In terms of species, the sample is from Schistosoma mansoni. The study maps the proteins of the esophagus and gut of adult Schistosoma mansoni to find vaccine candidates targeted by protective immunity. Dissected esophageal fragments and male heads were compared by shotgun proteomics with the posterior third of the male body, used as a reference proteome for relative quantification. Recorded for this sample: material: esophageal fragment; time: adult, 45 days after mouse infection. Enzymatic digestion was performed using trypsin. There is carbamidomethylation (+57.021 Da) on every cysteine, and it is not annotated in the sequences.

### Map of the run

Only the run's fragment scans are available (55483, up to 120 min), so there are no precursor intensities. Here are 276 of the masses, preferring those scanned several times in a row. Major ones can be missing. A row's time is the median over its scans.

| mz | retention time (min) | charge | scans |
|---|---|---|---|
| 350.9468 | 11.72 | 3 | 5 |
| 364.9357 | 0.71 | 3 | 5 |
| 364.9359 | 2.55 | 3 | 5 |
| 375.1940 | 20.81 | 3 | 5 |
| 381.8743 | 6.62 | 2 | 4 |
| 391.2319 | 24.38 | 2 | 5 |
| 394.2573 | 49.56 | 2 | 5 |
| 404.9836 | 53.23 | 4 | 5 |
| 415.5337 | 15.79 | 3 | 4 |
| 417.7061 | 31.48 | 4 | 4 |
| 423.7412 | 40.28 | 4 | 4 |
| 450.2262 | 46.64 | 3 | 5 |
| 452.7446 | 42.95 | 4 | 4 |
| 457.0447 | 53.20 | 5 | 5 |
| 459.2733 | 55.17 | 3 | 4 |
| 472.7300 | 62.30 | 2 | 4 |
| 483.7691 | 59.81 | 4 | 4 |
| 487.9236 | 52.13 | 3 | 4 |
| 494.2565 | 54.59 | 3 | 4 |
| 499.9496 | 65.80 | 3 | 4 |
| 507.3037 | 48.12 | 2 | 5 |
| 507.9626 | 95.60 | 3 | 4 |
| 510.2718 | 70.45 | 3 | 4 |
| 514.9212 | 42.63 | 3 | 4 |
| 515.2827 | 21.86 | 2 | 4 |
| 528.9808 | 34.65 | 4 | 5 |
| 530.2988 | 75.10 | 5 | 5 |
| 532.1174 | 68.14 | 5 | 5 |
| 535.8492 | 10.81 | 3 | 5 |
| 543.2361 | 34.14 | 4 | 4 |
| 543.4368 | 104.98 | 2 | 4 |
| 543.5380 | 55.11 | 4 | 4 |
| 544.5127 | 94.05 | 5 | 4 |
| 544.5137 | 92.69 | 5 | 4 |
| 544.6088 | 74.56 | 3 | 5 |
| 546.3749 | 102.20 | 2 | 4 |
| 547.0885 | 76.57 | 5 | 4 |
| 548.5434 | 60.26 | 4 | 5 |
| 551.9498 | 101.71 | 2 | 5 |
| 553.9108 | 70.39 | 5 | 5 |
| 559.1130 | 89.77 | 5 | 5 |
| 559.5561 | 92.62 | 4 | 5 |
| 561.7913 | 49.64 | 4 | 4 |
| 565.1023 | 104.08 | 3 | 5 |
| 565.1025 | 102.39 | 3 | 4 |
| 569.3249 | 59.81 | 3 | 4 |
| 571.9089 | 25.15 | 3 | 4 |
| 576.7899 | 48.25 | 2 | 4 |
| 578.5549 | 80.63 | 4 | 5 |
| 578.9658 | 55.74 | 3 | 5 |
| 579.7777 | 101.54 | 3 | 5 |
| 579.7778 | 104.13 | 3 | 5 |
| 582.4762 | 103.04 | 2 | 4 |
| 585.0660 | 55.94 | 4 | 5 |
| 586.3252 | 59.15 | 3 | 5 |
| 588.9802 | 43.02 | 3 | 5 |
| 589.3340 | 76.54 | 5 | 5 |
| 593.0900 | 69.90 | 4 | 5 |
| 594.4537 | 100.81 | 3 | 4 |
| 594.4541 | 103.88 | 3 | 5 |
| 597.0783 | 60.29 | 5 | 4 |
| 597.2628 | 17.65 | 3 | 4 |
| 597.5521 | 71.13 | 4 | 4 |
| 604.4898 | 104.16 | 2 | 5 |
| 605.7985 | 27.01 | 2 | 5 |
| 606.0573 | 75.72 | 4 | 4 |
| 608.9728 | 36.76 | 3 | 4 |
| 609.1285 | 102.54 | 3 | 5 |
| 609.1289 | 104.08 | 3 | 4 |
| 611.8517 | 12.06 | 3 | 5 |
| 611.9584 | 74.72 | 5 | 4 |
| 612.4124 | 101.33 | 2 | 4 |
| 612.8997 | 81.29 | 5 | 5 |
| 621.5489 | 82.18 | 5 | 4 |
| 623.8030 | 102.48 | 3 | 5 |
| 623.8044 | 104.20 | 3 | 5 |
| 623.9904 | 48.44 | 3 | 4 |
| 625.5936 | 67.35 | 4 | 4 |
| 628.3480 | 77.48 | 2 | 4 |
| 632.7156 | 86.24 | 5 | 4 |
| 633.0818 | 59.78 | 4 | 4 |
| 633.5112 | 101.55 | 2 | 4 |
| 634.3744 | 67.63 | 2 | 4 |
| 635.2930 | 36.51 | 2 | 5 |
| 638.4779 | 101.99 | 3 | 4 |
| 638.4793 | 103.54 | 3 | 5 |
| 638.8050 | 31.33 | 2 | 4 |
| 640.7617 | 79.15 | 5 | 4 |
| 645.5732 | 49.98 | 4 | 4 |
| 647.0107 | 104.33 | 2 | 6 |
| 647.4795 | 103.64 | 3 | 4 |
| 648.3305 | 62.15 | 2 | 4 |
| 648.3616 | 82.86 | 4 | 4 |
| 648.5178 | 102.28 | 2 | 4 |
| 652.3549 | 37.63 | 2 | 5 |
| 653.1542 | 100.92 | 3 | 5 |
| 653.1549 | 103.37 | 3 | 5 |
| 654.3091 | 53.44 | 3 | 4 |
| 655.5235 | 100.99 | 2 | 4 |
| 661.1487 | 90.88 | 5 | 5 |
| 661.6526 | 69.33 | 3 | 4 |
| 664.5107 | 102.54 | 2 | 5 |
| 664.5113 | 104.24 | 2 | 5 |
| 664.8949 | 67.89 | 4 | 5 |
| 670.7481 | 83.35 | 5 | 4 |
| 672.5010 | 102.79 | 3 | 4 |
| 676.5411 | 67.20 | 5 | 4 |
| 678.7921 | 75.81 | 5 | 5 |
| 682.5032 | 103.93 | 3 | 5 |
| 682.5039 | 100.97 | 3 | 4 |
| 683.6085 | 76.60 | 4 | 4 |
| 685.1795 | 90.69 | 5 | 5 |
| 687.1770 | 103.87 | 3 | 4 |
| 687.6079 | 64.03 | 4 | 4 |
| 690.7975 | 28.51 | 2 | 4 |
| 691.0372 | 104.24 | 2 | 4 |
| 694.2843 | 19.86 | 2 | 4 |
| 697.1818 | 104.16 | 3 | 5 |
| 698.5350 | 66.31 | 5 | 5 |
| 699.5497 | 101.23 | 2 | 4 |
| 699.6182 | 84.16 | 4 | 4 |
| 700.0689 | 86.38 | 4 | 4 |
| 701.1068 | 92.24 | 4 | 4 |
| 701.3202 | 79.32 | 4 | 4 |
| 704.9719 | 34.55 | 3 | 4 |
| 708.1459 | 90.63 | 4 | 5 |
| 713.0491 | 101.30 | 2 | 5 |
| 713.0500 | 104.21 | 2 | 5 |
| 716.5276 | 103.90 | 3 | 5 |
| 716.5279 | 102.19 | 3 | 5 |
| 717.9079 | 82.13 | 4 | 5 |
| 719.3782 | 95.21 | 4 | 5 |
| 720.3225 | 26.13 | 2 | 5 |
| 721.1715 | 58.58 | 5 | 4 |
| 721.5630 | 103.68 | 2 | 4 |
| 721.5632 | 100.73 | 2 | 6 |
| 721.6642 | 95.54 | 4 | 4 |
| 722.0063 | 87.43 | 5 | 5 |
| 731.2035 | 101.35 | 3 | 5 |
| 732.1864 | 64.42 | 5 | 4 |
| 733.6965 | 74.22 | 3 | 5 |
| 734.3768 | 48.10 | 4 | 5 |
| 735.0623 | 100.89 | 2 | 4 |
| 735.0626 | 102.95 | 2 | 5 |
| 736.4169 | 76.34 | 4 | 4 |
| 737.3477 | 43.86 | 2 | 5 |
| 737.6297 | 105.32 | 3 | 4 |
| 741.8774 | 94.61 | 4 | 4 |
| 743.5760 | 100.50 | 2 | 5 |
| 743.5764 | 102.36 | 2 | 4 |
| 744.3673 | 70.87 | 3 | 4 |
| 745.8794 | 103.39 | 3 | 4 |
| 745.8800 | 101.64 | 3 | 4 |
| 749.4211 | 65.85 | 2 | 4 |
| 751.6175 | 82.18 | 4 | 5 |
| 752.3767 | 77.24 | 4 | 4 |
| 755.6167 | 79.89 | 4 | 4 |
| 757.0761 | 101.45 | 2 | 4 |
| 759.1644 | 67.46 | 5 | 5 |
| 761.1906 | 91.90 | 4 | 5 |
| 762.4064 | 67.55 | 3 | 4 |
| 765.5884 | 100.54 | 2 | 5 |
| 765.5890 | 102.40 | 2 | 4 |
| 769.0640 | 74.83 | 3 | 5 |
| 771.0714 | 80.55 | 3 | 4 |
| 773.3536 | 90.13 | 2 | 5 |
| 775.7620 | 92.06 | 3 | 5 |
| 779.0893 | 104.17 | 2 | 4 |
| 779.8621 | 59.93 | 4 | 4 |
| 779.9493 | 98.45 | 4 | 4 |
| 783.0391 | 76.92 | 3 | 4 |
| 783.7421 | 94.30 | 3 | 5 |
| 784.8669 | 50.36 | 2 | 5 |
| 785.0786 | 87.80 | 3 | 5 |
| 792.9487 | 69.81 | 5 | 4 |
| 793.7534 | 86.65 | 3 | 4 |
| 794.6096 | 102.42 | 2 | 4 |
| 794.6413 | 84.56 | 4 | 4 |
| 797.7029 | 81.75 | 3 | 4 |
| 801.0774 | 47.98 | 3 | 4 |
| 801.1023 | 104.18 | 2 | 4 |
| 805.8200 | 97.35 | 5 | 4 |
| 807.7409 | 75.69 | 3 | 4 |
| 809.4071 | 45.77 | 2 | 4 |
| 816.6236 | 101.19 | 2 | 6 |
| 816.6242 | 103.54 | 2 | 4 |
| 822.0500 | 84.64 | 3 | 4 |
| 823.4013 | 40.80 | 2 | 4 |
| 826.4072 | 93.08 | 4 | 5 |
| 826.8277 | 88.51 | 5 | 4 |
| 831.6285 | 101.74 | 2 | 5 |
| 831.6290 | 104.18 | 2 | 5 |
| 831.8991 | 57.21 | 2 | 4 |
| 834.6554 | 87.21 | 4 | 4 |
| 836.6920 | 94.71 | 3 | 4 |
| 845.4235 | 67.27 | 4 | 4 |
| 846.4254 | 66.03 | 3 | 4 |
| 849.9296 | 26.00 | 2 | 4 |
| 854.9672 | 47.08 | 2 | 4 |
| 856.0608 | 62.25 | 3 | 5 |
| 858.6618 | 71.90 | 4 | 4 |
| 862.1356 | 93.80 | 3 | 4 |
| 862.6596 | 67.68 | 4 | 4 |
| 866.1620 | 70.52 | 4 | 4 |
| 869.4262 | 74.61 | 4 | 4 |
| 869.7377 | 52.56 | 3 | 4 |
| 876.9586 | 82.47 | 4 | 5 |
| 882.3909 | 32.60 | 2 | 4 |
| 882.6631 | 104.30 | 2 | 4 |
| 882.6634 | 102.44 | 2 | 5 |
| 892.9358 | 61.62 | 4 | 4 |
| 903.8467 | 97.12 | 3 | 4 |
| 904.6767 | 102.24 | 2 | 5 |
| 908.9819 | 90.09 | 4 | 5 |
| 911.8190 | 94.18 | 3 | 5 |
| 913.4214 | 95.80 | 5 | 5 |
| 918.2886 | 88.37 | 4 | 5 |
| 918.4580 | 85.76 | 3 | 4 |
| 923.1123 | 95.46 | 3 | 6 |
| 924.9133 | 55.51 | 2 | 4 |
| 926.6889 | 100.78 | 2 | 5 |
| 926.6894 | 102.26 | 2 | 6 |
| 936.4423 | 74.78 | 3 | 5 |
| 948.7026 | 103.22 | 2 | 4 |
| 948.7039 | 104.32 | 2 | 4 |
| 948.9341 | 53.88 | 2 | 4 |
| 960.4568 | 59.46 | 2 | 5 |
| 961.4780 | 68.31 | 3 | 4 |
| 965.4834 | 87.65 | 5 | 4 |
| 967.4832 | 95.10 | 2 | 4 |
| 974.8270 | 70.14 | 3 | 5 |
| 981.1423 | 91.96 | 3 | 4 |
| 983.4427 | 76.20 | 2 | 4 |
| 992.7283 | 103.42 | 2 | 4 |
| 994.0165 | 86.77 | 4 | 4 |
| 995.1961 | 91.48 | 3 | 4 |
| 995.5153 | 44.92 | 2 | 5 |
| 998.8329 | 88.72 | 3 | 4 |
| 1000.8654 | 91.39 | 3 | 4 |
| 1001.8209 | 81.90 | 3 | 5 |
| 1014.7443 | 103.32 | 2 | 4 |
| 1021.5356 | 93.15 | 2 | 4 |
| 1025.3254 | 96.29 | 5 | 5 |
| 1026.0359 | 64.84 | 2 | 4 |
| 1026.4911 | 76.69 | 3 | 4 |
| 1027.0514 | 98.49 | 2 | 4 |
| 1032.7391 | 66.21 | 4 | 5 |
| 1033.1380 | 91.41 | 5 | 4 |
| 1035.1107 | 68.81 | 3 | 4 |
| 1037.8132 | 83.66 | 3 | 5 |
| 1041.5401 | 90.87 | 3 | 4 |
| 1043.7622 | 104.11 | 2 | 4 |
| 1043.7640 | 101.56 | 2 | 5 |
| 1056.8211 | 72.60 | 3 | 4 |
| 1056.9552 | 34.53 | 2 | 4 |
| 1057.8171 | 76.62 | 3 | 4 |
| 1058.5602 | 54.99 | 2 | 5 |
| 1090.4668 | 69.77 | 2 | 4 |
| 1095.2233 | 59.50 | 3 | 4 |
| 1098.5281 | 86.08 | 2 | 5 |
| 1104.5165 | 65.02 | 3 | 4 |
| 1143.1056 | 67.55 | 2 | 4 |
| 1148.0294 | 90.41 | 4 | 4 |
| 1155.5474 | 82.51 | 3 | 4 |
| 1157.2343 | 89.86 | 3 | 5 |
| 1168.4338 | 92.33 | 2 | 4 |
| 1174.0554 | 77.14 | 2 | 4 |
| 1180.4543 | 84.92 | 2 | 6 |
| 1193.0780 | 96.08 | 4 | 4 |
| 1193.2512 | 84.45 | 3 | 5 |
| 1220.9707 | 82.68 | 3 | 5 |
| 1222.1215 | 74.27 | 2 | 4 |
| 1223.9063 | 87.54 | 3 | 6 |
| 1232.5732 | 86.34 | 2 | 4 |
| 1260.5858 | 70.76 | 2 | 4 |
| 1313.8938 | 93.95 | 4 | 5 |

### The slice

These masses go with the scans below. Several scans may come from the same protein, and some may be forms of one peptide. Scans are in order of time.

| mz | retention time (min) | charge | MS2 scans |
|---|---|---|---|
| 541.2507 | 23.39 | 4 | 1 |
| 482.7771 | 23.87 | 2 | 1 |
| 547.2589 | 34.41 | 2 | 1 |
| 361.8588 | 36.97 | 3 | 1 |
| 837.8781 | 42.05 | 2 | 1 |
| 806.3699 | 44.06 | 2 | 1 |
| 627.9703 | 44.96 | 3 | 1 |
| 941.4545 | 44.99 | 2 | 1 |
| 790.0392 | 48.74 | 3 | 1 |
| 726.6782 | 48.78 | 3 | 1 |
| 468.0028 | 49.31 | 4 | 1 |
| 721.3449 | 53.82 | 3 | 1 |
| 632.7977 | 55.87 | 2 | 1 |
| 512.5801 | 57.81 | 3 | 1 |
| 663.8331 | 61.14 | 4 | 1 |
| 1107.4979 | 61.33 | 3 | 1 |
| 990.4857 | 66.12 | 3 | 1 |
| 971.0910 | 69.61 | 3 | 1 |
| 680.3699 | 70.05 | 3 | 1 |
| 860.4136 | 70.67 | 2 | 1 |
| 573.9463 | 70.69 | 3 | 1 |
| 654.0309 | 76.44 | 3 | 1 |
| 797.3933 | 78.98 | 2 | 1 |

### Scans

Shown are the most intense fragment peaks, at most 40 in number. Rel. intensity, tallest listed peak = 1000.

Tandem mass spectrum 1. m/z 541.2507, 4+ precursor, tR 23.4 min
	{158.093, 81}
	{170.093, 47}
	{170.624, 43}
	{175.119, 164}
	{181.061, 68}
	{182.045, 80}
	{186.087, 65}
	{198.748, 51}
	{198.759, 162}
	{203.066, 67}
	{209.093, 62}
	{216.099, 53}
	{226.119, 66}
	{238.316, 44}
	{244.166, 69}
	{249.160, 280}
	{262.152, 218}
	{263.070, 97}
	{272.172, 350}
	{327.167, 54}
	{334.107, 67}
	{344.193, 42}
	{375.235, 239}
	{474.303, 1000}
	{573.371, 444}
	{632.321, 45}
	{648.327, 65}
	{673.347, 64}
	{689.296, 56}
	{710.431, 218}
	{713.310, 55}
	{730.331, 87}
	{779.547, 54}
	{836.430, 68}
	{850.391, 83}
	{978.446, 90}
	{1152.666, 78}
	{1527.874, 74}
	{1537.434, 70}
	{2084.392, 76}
Interpreted peaks: 175.119 (y1), 262.152 (y2), 375.235 (y3), 474.303 (y4), 573.371 (y5), 710.431 (y6), 216.099 (b2), 344.193 (b3), 730.331 (b7), 158.093 (y1-NH3), 327.167 (b3-NH3), 713.310 (b7-NH3), 203.066 (internal DS), 263.070 (internal DM(ox))
Peptide call: TNKVDGDM(ox)DSDSGNHVVISR (high, 90%)
From: Transmembrane protein (G4M062)

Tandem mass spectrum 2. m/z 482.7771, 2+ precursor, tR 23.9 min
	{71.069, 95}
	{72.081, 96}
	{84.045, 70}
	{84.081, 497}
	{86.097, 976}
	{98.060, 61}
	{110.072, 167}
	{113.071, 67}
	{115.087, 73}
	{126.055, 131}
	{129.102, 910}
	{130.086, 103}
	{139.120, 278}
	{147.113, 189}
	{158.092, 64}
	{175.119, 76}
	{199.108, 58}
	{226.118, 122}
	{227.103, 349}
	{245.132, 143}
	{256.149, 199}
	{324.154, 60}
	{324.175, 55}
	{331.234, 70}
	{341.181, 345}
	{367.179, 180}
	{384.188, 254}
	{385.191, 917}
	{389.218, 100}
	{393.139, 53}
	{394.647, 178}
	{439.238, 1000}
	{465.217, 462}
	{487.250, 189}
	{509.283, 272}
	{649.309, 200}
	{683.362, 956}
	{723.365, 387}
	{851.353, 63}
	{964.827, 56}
Interpreted peaks: 147.113 (y1), 331.234 (y3), 723.365 (y6), 129.102 (y1-H2O), 130.086 (y1-NH3), 84.081 (imm(K-NH3)), 86.097 (imm(L/I))
Peptide call: LKNYDLAK (high, 90%)
From: Regulator of microtubule dynamics protein 1 (A0A3Q0KIZ5)

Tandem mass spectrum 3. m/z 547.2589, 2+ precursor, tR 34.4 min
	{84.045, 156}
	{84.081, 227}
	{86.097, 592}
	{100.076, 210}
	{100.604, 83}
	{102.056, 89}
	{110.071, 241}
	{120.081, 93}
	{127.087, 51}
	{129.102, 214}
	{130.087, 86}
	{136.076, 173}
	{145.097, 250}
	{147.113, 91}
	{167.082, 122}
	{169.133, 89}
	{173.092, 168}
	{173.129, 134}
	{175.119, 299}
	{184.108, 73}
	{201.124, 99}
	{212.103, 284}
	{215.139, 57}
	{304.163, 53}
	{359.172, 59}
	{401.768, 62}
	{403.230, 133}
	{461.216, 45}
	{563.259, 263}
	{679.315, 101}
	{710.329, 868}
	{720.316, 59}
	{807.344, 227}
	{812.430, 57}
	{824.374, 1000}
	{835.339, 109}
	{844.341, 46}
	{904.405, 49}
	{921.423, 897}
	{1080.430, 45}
Interpreted peaks: 175.119 (y1), 304.163 (y2), 403.230 (y3), 563.259 (y4), 710.329 (y5), 824.374 (y6), 921.423 (y7), 461.216 (y7++), 173.092 (b2), 807.344 (y6-NH3), 904.405 (y7-NH3), 145.097 (a2), 184.108 (internal PN-CO), 212.103 (internal PN), 359.172 (internal PNF), 84.045 (imm(E-H2O)), 102.056 (imm(E)), 120.081 (imm(F))
Peptide call: ATPNFCVER (very high, 99%)
From: Annexin (G4VI66)

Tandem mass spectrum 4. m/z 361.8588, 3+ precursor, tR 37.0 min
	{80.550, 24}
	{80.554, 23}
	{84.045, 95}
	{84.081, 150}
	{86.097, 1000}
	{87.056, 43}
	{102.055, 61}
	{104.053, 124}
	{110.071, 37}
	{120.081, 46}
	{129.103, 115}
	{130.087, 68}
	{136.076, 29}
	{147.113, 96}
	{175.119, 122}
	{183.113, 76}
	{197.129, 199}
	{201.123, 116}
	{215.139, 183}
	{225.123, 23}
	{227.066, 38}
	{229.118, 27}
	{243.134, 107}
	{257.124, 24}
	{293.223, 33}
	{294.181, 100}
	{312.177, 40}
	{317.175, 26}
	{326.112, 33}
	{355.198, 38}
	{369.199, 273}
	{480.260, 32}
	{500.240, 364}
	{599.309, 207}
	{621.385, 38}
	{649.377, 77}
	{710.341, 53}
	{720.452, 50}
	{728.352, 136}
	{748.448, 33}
Interpreted peaks: 175.119 (y1), 312.177 (y2), 369.199 (y3), 500.240 (y4), 599.309 (y5), 728.352 (y6), 243.134 (b2), 710.341 (y6-H2O), 225.123 (b2-H2O), 102.055 (a1), 215.139 (a2), 201.123 (internal EV-CO), 229.118 (internal EV), 84.045 (imm(E-H2O)), 86.097 (imm(L/I)), 104.053 (imm(M)), 110.071 (imm(H))
Peptide call: EIIEVMGHR (very high, 99%)
From: Annexin (G4VI66)

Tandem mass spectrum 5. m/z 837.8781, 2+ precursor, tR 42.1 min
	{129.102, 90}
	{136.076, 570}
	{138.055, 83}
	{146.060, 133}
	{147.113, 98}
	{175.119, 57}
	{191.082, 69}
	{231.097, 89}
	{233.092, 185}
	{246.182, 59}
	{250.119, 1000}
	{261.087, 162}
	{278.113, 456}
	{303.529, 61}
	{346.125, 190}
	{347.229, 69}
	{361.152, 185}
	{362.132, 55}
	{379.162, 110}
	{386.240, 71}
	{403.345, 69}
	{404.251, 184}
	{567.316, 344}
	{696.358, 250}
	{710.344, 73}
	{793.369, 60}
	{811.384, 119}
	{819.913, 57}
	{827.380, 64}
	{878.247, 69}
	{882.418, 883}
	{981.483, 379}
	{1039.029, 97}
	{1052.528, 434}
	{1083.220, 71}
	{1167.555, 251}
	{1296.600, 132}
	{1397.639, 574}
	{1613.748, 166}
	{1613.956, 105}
Interpreted peaks: 147.113 (y1), 246.182 (y2), 347.229 (y3), 404.251 (y4), 567.316 (y5), 696.358 (y6), 811.384 (y7), 882.418 (y8), 981.483 (y9), 1052.528 (y10), 1167.555 (y11), 1296.600 (y12), 1397.639 (y13), 278.113 (b2), 379.162 (b3), 129.102 (y1-H2O), 386.240 (y4-H2O), 793.369 (y7-H2O), 261.087 (b2-NH3), 361.152 (b3-H2O), 362.132 (b3-NH3), 250.119 (a2), 231.097 (internal TE), 346.125 (internal TED), 136.076 (imm(Y))
Peptide call: NYTEDAVADEYGTVK (very high, 99%)
From: Proteasome subunit alpha type (G4LZ69)

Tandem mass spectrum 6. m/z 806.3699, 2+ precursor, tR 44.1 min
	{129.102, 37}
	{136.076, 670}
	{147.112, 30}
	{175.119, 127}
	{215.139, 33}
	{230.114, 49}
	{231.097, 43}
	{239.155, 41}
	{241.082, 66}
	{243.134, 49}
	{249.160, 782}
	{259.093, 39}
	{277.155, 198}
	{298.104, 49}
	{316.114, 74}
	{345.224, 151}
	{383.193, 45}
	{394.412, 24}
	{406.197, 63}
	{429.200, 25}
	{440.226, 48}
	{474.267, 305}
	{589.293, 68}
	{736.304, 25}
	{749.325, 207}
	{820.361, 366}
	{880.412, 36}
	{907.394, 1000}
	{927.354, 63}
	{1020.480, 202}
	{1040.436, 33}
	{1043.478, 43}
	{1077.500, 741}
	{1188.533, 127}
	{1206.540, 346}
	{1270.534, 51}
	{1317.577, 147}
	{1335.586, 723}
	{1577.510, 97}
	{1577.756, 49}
Interpreted peaks: 175.119 (y1), 345.224 (y3), 474.267 (y4), 589.293 (y5), 749.325 (y6), 820.361 (y7), 907.394 (y8), 1020.480 (y9), 1077.500 (y10), 1206.540 (y11), 1335.586 (y12), 277.155 (b2), 406.197 (b3), 1188.533 (y11-H2O), 1317.577 (y12-H2O), 249.160 (a2), 215.139 (internal IE-CO), 231.097 (internal EE-CO), 241.082 (internal EE-H2O), 243.134 (internal IE), 259.093 (internal EE), 298.104 (internal EEG-H2O), 316.114 (internal EEG), 429.200 (internal IEEG), 136.076 (imm(Y))
Peptide call: YIEEGLSACDEGLR (very high, 99%)
From: Regulator of microtubule dynamics protein 1 (A0A3Q0KIZ5)

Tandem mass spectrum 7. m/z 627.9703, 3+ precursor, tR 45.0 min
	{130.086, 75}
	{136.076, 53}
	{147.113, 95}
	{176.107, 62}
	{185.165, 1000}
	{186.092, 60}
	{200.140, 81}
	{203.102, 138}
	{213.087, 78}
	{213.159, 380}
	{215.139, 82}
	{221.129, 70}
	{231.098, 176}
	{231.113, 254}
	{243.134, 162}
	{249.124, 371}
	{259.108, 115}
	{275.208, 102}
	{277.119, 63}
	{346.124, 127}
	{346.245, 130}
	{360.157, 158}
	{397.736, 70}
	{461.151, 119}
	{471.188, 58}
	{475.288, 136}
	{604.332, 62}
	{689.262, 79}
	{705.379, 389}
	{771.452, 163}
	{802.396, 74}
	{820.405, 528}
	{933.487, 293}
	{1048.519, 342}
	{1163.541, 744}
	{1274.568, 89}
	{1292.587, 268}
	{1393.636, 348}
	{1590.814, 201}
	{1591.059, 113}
Interpreted peaks: 147.113 (y1), 275.208 (y2), 346.245 (y3), 475.288 (y4), 604.332 (y5), 705.379 (y6), 820.405 (y7), 933.487 (y8), 1048.519 (y9), 1163.541 (y10), 1292.587 (y11), 1393.636 (y12), 213.159 (b2), 130.086 (y1-NH3), 802.396 (y7-H2O), 1274.568 (y11-H2O), 185.165 (a2), 200.140 (internal AK), 203.102 (internal TE-CO), 213.087 (internal TE-H2O), 215.139 (internal LE-CO), 221.129 (internal FT-CO), 231.098 (internal TE), 231.113 (internal FT-H2O), 243.134 (internal LE), 249.124 (internal FT), 259.108 (internal EF-H2O), 277.119 (internal EF), 346.124 (internal TED), 461.151 (internal TEDD)
Peptide call: VLEFTEDDLDTEEAKK (very high, 99%)
From: Regulator of microtubule dynamics protein 1 (A0A3Q0KIZ5)

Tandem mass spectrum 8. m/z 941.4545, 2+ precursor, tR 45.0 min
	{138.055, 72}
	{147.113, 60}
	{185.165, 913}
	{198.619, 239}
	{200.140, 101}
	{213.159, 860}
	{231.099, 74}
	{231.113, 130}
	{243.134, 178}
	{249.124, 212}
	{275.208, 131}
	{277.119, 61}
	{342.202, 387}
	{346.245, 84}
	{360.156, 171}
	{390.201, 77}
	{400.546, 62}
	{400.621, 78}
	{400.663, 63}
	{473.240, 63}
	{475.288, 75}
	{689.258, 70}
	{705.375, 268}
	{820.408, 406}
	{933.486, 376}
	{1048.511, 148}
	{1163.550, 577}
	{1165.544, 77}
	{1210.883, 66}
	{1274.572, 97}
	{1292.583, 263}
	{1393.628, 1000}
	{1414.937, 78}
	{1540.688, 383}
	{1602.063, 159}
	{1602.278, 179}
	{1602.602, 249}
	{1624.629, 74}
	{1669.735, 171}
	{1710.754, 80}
The same neutral mass as scan 7, at another charge and at about the same time. Recurring here: scan 7's y4, y6, y7, y8, y9, y10, y11 and y12.
Interpreted peaks: 147.113 (y1), 275.208 (y2), 346.245 (y3), 475.288 (y4), 705.375 (y6), 820.408 (y7), 933.486 (y8), 1048.511 (y9), 1163.550 (y10), 1292.583 (y11), 1393.628 (y12), 1540.688 (y13), 1669.735 (y14), 213.159 (b2), 342.202 (b3), 1274.572 (y11-H2O), 185.165 (a2), 200.140 (internal AK), 231.099 (internal TE), 231.113 (internal FT-H2O), 243.134 (internal LE), 249.124 (internal FT), 277.119 (internal EF), 390.201 (internal LEF)
Peptide call: VLEFTEDDLDTEEAKK (very high, 99%)
From: Regulator of microtubule dynamics protein 1 (A0A3Q0KIZ5)

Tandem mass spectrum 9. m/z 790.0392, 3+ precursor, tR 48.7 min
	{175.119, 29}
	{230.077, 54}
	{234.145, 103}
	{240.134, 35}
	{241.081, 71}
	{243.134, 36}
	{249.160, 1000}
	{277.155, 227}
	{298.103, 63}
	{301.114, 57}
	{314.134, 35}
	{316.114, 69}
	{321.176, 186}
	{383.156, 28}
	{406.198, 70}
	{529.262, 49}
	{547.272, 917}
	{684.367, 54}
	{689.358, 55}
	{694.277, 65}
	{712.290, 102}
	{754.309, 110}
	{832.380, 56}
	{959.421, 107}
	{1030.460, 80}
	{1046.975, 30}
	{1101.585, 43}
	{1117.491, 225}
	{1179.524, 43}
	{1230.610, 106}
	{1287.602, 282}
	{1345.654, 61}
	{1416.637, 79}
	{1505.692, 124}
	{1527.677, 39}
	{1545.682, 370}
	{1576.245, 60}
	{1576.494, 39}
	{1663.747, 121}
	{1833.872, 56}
Against scan 6, this peptide measures about 756.37 Da heavier. Shared peaks include that scan's b2 and b3. Moved by the same mass: scan 6's y3 to 1101.585 (y10 here), y5 to 1345.654 (y12 here), y6 to 1505.692 (y13 here), y8 to 1663.747 (y15 here), y10 to 1833.872 (y17 here).
Interpreted peaks: 234.145 (y2), 321.176 (y3), 547.272 (y5), 1101.585 (y10), 1345.654 (y12), 1505.692 (y13), 1663.747 (y15), 832.380 (y15++), 1833.872 (y17), 277.155 (b2), 406.198 (b3), 529.262 (y5-H2O), 249.160 (a2), 243.134 (internal IE), 298.103 (internal EEG-H2O), 314.134 (internal PES), 316.114 (internal EEG)
Peptide call: YIEEGLSACDEGLRIDPESSK (very high, 99%)
From: Regulator of microtubule dynamics protein 1 (A0A3Q0KIZ5)

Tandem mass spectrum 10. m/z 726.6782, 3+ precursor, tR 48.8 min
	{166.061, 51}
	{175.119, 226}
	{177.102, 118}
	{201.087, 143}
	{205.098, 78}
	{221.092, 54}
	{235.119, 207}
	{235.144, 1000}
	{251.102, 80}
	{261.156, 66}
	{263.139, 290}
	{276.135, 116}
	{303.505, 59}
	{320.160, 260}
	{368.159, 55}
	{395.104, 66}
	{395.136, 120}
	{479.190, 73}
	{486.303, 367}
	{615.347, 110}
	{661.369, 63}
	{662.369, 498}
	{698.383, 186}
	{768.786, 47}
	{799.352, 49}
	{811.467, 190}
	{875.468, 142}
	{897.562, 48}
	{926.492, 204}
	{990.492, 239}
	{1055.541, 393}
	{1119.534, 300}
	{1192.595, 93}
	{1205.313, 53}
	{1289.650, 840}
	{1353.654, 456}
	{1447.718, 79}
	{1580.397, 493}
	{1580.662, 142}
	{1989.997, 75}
Interpreted peaks: 175.119 (y1), 486.303 (y4), 615.347 (y5), 875.468 (y7), 990.492 (y8), 1119.534 (y9), 1353.654 (y11), 263.139 (b2), 320.160 (b3), 698.383 (y6-CH4SO), 811.467 (y7-CH4SO), 926.492 (y8-CH4SO), 1055.541 (y9-CH4SO), 1192.595 (y10-CH4SO), 1289.650 (y11-CH4SO), 1447.718 (y13-CH4SO), 235.144 (a2), 177.102 (internal GF-CO), 201.087 (internal AE), 205.098 (internal GF), 221.092 (internal YG), 235.119 (internal PH), 276.135 (internal GFA), 368.159 (internal YGF), 479.190 (internal PHED)
Peptide call: VYGFAESAPHEDIM(ox)EPTLR (very high, 99%)
From: Annexin (G4VI66)

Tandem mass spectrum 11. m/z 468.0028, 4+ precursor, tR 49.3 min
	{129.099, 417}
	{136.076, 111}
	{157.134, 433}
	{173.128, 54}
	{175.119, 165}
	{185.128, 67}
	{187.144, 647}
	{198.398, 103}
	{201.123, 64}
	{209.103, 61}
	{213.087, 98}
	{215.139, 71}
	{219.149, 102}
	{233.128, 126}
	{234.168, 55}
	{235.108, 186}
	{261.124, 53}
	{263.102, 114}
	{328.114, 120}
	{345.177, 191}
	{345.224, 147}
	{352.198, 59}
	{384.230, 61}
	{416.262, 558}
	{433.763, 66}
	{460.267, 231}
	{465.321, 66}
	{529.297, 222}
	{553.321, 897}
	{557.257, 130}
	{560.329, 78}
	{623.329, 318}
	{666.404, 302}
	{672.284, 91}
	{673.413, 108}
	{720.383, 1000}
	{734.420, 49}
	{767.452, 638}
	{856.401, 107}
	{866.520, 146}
Interpreted peaks: 175.119 (y1), 345.224 (y3), 416.262 (y4), 553.321 (y5), 666.404 (y6), 767.452 (y7), 384.230 (y7++), 866.520 (y8), 433.763 (y8++), 185.128 (b2), 529.297 (b5), 856.401 (b8), 157.134 (a2), 173.128 (internal VT-CO), 187.144 (internal TL-CO), 201.123 (internal VT), 209.103 (internal HA), 213.087 (internal DP), 215.139 (internal TL), 235.108 (internal DF-CO), 263.102 (internal DF), 328.114 (internal DPD), 345.177 (internal KTD), 352.198 (internal TLH)
Peptide call: AIKTDPDDFVTLHALGR (very high, 99%)
From: Regulator of microtubule dynamics protein 1 (A0A3Q0KIZ5)

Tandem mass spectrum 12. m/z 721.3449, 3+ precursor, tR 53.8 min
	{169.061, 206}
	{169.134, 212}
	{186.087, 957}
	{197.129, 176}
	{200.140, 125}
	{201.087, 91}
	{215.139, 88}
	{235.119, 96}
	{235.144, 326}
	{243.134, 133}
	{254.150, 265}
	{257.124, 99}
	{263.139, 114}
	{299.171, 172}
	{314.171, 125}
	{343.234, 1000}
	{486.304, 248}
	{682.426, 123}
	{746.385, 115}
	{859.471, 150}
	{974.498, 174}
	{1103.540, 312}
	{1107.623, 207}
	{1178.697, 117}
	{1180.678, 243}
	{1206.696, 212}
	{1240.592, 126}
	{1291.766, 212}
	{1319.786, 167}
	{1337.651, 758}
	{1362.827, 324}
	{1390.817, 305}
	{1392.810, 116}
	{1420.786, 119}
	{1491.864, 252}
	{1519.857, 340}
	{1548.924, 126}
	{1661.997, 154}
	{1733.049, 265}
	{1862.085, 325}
Relative to scan 10, the neutral mass is about 16.00 Da lighter. Recurring here: scan 10's b2 and y4. Moved by the same mass: that scan's y7 to 859.471, y8 to 974.498, y9 to 1103.540, y11 to 1337.651.
Interpreted peaks: 486.304 (y4), 746.385 (y6), 859.471 (y7), 974.498 (y8), 1103.540 (y9), 1240.592 (y10), 1337.651 (y11), 263.139 (b2), 299.171 (y5-H2O++), 235.144 (a2)
Peptide call: VYGFAESAPHEDIMEPTLR (high, 90%)
From: Annexin (G4VI66)
Likely also present: ANIEAIVLRPSGLQQQVPVK (3+, m/z 720.75): 186.087 (b2), 343.234 (y3), 1548.924 (y14), 1661.997 (y15), 1733.049 (y16), 1862.085 (y17)

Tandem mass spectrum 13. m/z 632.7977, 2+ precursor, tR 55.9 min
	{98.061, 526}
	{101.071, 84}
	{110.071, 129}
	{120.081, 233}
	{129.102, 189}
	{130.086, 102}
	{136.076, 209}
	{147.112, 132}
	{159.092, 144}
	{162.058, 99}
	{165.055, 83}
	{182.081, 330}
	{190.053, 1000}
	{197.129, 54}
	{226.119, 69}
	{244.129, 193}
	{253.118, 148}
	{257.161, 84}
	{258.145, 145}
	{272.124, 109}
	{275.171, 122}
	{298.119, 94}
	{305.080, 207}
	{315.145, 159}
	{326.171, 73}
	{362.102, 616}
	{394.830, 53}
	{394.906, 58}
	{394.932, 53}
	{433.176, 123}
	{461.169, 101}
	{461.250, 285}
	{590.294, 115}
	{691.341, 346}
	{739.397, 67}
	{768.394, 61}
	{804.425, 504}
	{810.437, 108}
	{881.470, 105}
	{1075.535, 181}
Interpreted peaks: 147.112 (y1), 275.171 (y2), 461.250 (y3), 590.294 (y4), 691.341 (y5), 804.425 (y6), 1075.535 (y9), 190.053 (b1), 305.080 (b2), 362.102 (b3), 461.169 (b4), 129.102 (y1-H2O), 130.086 (y1-NH3), 257.161 (y2-H2O), 258.145 (y2-NH3), 162.058 (a1), 433.176 (a4), 272.124 (internal DGV), 315.145 (internal WQ), 101.071 (imm(Q)), 159.092 (imm(W))
Peptide call: (ac)-M(ox)DGVITEWQK (very high, 99%)
From: Regulator of microtubule dynamics protein 1 (A0A3Q0KIZ5)

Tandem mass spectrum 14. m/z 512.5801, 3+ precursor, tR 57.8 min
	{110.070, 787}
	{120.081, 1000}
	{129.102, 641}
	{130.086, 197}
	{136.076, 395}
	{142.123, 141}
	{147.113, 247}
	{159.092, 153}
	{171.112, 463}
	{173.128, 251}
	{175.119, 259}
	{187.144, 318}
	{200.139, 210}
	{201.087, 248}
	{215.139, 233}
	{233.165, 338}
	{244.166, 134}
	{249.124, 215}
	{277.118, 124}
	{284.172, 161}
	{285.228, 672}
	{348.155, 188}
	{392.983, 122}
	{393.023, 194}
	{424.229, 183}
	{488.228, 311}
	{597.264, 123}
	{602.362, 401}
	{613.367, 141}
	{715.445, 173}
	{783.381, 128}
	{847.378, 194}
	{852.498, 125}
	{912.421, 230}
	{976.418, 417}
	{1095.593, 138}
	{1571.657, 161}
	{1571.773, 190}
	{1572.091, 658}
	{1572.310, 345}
Interpreted peaks: 147.113 (y1), 284.172 (y2), 488.228 (y4), 847.378 (y7), 976.418 (y8), 171.112 (b2), 129.102 (y1-H2O), 130.086 (y1-NH3), 424.229 (y4-CH4SO), 783.381 (y7-CH4SO), 912.421 (y8-CH4SO), 348.155 (internal AEF), 110.070 (imm(H)), 120.081 (imm(F))
Peptide call: VAEFIEDMIGM(ox)HK (high, 95%)
From: Innexin (inx, A0A3Q0KNK2)

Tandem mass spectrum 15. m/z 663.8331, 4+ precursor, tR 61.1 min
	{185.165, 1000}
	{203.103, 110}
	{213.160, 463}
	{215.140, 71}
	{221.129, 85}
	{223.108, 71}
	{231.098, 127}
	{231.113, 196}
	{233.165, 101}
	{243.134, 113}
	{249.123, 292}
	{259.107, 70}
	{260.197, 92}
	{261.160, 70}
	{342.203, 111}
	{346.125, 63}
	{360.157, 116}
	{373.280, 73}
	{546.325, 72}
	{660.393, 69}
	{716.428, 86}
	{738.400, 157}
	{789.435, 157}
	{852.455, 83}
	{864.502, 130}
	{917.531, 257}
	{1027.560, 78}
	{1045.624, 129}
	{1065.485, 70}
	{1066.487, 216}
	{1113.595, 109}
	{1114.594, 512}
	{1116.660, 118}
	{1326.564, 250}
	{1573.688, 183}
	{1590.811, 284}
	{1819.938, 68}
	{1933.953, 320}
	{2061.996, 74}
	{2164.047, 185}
Against scan 8, this peptide measures about 770.41 Da heavier. The peaks in common include that scan's b2 and b3. Shifted by that mass: that scan's y1 to 917.531 (y8 here), y2 to 1045.624 (y9 here), y3 to 1116.660 (y10 here), y7 to 1590.811 (y14 here), y10 to 1933.953 (y17 here).
Interpreted peaks: 260.197 (y2), 373.280 (y3), 660.393 (y6), 789.435 (y7), 917.531 (y8), 1045.624 (y9), 1116.660 (y10), 738.400 (y13++), 1590.811 (y14), 852.455 (y15++), 1933.953 (y17), 2164.047 (y19), 213.160 (b2), 342.203 (b3), 185.165 (a2), 203.103 (internal TE-CO), 215.140 (internal LE-CO), 221.129 (internal FT-CO), 231.098 (internal TE), 231.113 (internal FT-H2O), 243.134 (internal LE), 249.123 (internal FT), 346.125 (internal TED)
Peptide call: VLEFTEDDLDTEEAKKEASELLK (very high, 99%)
From: Regulator of microtubule dynamics protein 1 (A0A3Q0KIZ5)

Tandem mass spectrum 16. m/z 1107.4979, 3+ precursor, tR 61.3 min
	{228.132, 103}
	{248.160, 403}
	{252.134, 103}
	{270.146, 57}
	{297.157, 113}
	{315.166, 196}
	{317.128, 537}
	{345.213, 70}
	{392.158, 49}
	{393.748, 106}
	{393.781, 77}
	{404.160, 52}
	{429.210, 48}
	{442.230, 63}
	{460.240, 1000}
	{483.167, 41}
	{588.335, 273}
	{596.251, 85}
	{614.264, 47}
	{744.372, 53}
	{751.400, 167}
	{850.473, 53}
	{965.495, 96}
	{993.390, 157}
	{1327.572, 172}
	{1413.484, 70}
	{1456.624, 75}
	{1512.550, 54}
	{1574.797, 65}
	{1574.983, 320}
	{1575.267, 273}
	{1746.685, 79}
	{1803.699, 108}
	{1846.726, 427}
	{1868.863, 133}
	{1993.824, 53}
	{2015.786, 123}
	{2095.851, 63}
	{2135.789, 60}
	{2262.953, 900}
Interpreted peaks: 248.160 (y2), 460.240 (y4), 588.335 (y5), 751.400 (y6), 850.473 (y7), 965.495 (y8), 1327.572 (y11), 1456.624 (y12), 1993.824 (y16), 2262.953 (y19), 317.128 (b3), 744.372 (b7), 442.230 (y4-H2O), 614.264 (b6-NH3), 228.132 (internal NL), 252.134 (internal PAT-H2O), 270.146 (internal PAT), 297.157 (internal LSN-H2O), 315.166 (internal LSN), 429.210 (internal SNLN)
Peptide call: GCVLSNLNSLPATFTCEESCDDVYKPDTK (high, 90%)
From: Transmembrane protein (G4M062)

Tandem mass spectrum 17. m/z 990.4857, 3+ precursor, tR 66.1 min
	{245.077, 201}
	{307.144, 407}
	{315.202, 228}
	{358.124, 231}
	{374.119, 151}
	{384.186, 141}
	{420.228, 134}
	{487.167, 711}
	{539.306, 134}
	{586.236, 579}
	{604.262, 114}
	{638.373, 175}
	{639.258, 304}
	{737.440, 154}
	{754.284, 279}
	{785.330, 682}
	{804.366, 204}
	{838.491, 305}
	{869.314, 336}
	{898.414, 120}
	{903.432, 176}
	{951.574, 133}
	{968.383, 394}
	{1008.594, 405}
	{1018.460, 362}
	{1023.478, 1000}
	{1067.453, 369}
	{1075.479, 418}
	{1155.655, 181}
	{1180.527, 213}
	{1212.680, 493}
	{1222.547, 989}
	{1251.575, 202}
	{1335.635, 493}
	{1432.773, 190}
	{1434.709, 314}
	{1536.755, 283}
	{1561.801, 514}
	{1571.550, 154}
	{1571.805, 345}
Interpreted peaks: 539.306 (y4), 638.373 (y5), 737.440 (y6), 838.491 (y7), 951.574 (y8), 1008.594 (y9), 1155.655 (y10), 1212.680 (y11), 1432.773 (y13), 1561.801 (y14)
Peptide call: ALSDLSYSDNENVEGYGFGLTVVNHIR (high, 90%)
From: Innexin (inx, A0A3Q0KNK2)

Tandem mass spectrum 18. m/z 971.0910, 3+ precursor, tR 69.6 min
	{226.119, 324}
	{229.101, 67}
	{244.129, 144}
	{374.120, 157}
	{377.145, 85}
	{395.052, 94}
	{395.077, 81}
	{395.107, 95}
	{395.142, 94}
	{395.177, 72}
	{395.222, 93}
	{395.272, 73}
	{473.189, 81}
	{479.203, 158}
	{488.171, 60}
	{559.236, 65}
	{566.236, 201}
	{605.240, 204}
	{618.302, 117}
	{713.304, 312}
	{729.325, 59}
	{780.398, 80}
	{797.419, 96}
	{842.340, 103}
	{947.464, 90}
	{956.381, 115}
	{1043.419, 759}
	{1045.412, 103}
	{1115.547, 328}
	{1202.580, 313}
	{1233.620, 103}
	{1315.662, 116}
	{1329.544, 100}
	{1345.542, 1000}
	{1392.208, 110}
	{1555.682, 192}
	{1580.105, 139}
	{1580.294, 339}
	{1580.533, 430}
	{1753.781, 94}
Interpreted peaks: 479.203 (y4), 566.236 (y5), 713.304 (y6), 842.340 (y7), 956.381 (y8), 1043.419 (y9), 1345.542 (y12), 1555.682 (y14), 1753.781 (y16), 244.129 (b3), 226.119 (b3-H2O), 229.101 (internal PM), 377.145 (internal FND), 605.240 (internal PMFND)
Peptide call: GSVYPMFNDFPTPISSQSNEFSGSCR (high, 90%)
From: Annexin (G4VI66)

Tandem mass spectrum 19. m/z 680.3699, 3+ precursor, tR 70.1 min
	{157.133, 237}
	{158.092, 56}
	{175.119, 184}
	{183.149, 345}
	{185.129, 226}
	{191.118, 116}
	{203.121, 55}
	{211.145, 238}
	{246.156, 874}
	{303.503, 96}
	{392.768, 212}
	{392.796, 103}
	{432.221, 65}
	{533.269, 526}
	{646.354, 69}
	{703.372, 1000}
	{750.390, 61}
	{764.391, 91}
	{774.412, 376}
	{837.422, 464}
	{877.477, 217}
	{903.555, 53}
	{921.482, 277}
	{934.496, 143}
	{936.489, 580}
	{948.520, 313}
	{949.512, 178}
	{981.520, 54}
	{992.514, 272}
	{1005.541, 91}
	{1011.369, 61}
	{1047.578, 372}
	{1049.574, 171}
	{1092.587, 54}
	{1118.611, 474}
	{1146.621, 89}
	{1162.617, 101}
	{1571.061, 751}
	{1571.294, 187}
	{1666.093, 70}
Interpreted peaks: 175.119 (y1), 246.156 (y2), 432.221 (y4), 533.269 (y5), 646.354 (y6), 703.372 (y7), 774.412 (y8), 921.482 (y9), 992.514 (y10), 1162.617 (y12), 185.129 (b2), 877.477 (b8), 948.520 (b9), 1047.578 (b10), 1118.611 (b11), 158.092 (y1-NH3), 157.133 (a2)
Peptide call: IALLDDHVAVAFAGLTADAR (very high, 99%)
From: Proteasome subunit alpha type (G4LZ69)

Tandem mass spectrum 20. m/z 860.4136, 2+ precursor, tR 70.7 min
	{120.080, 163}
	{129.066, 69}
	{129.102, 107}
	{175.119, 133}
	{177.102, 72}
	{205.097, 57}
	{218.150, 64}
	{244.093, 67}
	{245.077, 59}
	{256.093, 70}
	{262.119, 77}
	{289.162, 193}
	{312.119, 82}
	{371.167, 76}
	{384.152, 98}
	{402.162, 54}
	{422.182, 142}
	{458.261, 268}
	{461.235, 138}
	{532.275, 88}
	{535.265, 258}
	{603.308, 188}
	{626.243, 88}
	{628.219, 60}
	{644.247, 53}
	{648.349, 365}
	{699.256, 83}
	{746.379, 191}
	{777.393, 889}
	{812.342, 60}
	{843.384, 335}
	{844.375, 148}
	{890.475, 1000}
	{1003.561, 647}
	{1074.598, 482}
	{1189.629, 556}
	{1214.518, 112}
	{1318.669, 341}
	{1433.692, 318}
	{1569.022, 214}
Interpreted peaks: 175.119 (y1), 422.182 (y3), 535.265 (y4), 648.349 (y5), 777.393 (y6), 890.475 (y7), 1003.561 (y8), 1074.598 (y9), 1189.629 (y10), 1318.669 (y11), 1433.692 (y12), 129.066 (b2), 402.162 (b5), 384.152 (b5-H2O), 628.219 (b7-H2O), 699.256 (b8-H2O), 812.342 (b9-H2O), 245.077 (internal DE)
Peptide call: GAGTDEDALIEILCSR (very high, 99%)
From: Annexin (G4VI66)

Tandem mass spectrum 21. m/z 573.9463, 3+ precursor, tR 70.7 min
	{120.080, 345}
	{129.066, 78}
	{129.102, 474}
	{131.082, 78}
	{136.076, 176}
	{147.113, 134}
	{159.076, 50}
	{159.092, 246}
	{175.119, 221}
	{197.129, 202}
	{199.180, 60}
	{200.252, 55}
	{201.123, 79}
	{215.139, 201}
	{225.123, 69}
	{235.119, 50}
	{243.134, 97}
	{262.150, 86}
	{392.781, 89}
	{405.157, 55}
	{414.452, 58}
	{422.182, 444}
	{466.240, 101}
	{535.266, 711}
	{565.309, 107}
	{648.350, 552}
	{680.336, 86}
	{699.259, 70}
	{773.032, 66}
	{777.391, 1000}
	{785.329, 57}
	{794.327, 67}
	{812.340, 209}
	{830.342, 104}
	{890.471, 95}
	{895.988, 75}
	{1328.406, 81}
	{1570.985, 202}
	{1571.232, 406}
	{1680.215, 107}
The same neutral mass as scan 20, in a different charge state and at about the same time. The peaks in common include scan 20's b2, y1, y3, y4, y5, y6 and y7.
Interpreted peaks: 175.119 (y1), 262.150 (y2), 422.182 (y3), 535.266 (y4), 648.350 (y5), 777.391 (y6), 890.471 (y7), 129.066 (b2), 405.157 (y3-NH3), 699.259 (b8-H2O), 812.340 (b9-H2O), 131.082 (internal GT-CO), 159.076 (internal GT), 215.139 (internal IE-CO), 225.123 (internal IE-H2O), 243.134 (internal IE)
Peptide call: GAGTDEDALIEILCSR (very high, 99%)
From: Annexin (G4VI66)

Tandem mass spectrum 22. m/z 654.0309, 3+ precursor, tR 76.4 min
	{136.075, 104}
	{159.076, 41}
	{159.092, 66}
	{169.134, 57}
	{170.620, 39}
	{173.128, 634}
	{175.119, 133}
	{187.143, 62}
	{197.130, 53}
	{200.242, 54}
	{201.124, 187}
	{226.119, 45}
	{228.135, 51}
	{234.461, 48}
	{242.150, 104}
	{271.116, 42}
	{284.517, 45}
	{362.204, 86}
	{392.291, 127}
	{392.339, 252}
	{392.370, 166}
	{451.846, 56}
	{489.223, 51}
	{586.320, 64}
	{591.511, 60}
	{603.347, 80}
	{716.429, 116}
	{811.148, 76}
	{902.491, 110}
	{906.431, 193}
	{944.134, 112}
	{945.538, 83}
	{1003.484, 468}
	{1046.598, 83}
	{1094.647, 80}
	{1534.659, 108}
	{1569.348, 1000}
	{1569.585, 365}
Interpreted peaks: 362.204 (y3), 603.347 (y5), 716.429 (y6), 945.538 (y9), 201.124 (b2), 586.320 (y5-NH3), 173.128 (a2)
Peptide call: SIMDLQLLTGTAIQISQK (high, 90%)
From: Rna-binding protein related (A0A5K4F0S9)

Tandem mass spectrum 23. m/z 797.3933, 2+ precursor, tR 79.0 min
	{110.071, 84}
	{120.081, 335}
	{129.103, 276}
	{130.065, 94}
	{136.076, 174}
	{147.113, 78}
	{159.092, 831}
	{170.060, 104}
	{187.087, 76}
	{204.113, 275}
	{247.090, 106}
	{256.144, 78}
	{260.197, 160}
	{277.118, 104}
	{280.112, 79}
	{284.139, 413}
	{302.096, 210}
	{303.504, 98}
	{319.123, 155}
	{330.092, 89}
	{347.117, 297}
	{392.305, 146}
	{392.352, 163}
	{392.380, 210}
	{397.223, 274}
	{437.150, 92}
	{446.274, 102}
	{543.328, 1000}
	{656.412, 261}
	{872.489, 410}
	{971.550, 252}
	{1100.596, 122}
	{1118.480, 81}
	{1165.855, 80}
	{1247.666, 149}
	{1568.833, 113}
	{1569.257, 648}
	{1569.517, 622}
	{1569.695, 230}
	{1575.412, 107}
Interpreted peaks: 147.113 (y1), 260.197 (y2), 446.274 (y3), 543.328 (y4), 656.412 (y5), 872.489 (y7), 971.550 (y8), 1100.596 (y9), 1247.666 (y10), 347.117 (b2), 129.103 (y1-H2O), 319.123 (a2), 256.144 (internal PW-CO), 277.118 (internal FE), 284.139 (internal PW), 397.223 (internal LPW), 437.150 (internal CFE), 120.081 (imm(F)), 159.092 (imm(W))
Peptide call: WCFEVTDLPWIK (very high, 99%)
From: Regulator of microtubule dynamics protein 1 (A0A3Q0KIZ5)

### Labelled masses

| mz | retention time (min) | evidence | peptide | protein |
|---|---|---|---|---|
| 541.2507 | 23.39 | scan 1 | TNKVDGDM(ox)DSDSGNHVVISR | Transmembrane protein (G4M062) |
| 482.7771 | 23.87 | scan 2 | LKNYDLAK | Regulator of microtubule dynamics protein 1 (A0A3Q0KIZ5) |
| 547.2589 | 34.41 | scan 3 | ATPNFCVER | Annexin (G4VI66) |
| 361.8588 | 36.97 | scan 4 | EIIEVMGHR | Annexin (G4VI66) |
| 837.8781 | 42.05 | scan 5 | NYTEDAVADEYGTVK | Proteasome subunit alpha type (G4LZ69) |
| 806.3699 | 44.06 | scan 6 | YIEEGLSACDEGLR | Regulator of microtubule dynamics protein 1 (A0A3Q0KIZ5) |
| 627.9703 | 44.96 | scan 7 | VLEFTEDDLDTEEAKK | Regulator of microtubule dynamics protein 1 (A0A3Q0KIZ5) |
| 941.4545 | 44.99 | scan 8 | VLEFTEDDLDTEEAKK | Regulator of microtubule dynamics protein 1 (A0A3Q0KIZ5) |
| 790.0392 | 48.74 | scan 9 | YIEEGLSACDEGLRIDPESSK | Regulator of microtubule dynamics protein 1 (A0A3Q0KIZ5) |
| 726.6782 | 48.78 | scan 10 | VYGFAESAPHEDIM(ox)EPTLR | Annexin (G4VI66) |
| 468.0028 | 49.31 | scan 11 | AIKTDPDDFVTLHALGR | Regulator of microtubule dynamics protein 1 (A0A3Q0KIZ5) |
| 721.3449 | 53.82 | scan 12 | VYGFAESAPHEDIMEPTLR | Annexin (G4VI66) |
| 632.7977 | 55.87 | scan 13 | (ac)-M(ox)DGVITEWQK | Regulator of microtubule dynamics protein 1 (A0A3Q0KIZ5) |
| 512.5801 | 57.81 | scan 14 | VAEFIEDMIGM(ox)HK | inx |
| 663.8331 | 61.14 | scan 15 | VLEFTEDDLDTEEAKKEASELLK | Regulator of microtubule dynamics protein 1 (A0A3Q0KIZ5) |
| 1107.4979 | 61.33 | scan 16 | GCVLSNLNSLPATFTCEESCDDVYKPDTK | Transmembrane protein (G4M062) |
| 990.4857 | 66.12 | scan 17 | ALSDLSYSDNENVEGYGFGLTVVNHIR | inx |
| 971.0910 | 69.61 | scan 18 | GSVYPMFNDFPTPISSQSNEFSGSCR | Annexin (G4VI66) |
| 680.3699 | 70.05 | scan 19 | IALLDDHVAVAFAGLTADAR | Proteasome subunit alpha type (G4LZ69) |
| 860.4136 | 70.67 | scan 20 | GAGTDEDALIEILCSR | Annexin (G4VI66) |
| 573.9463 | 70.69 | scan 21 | GAGTDEDALIEILCSR | Annexin (G4VI66) |
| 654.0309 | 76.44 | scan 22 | SIMDLQLLTGTAIQISQK | Rna-binding protein related (A0A5K4F0S9) |
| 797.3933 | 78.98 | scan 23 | WCFEVTDLPWIK | Regulator of microtubule dynamics protein 1 (A0A3Q0KIZ5) |

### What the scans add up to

- Scans 1 and 16: 2 peptides of Transmembrane protein (G4M062). These scans cover residues 47-75 and 130-149 of its 305 residues.
- Scans 2, 6, 7, 8, 9, 11, 13, 15 and 23: 8 peptides of Regulator of microtubule dynamics protein 1 (A0A3Q0KIZ5). These scans cover residues 1-10, 62-82, 116-144, 192-199 and 205-227 of its 229 residues.
- Scans 3, 4, 10, 12, 18, 20 and 21: 5 peptides of Annexin (G4VI66). These scans cover residues 192-245, 263-271 and 328-343 of its 545 residues.
- Scans 5 and 19: 2 peptides of Proteasome subunit alpha type (G4LZ69). These scans cover residues 64-83 and 177-191 of its 264 residues.
- Scans 14 and 17: 2 peptides of Innexin (inx, A0A3Q0KNK2). These scans cover residues 165-177 and 257-283 of its 453 residues.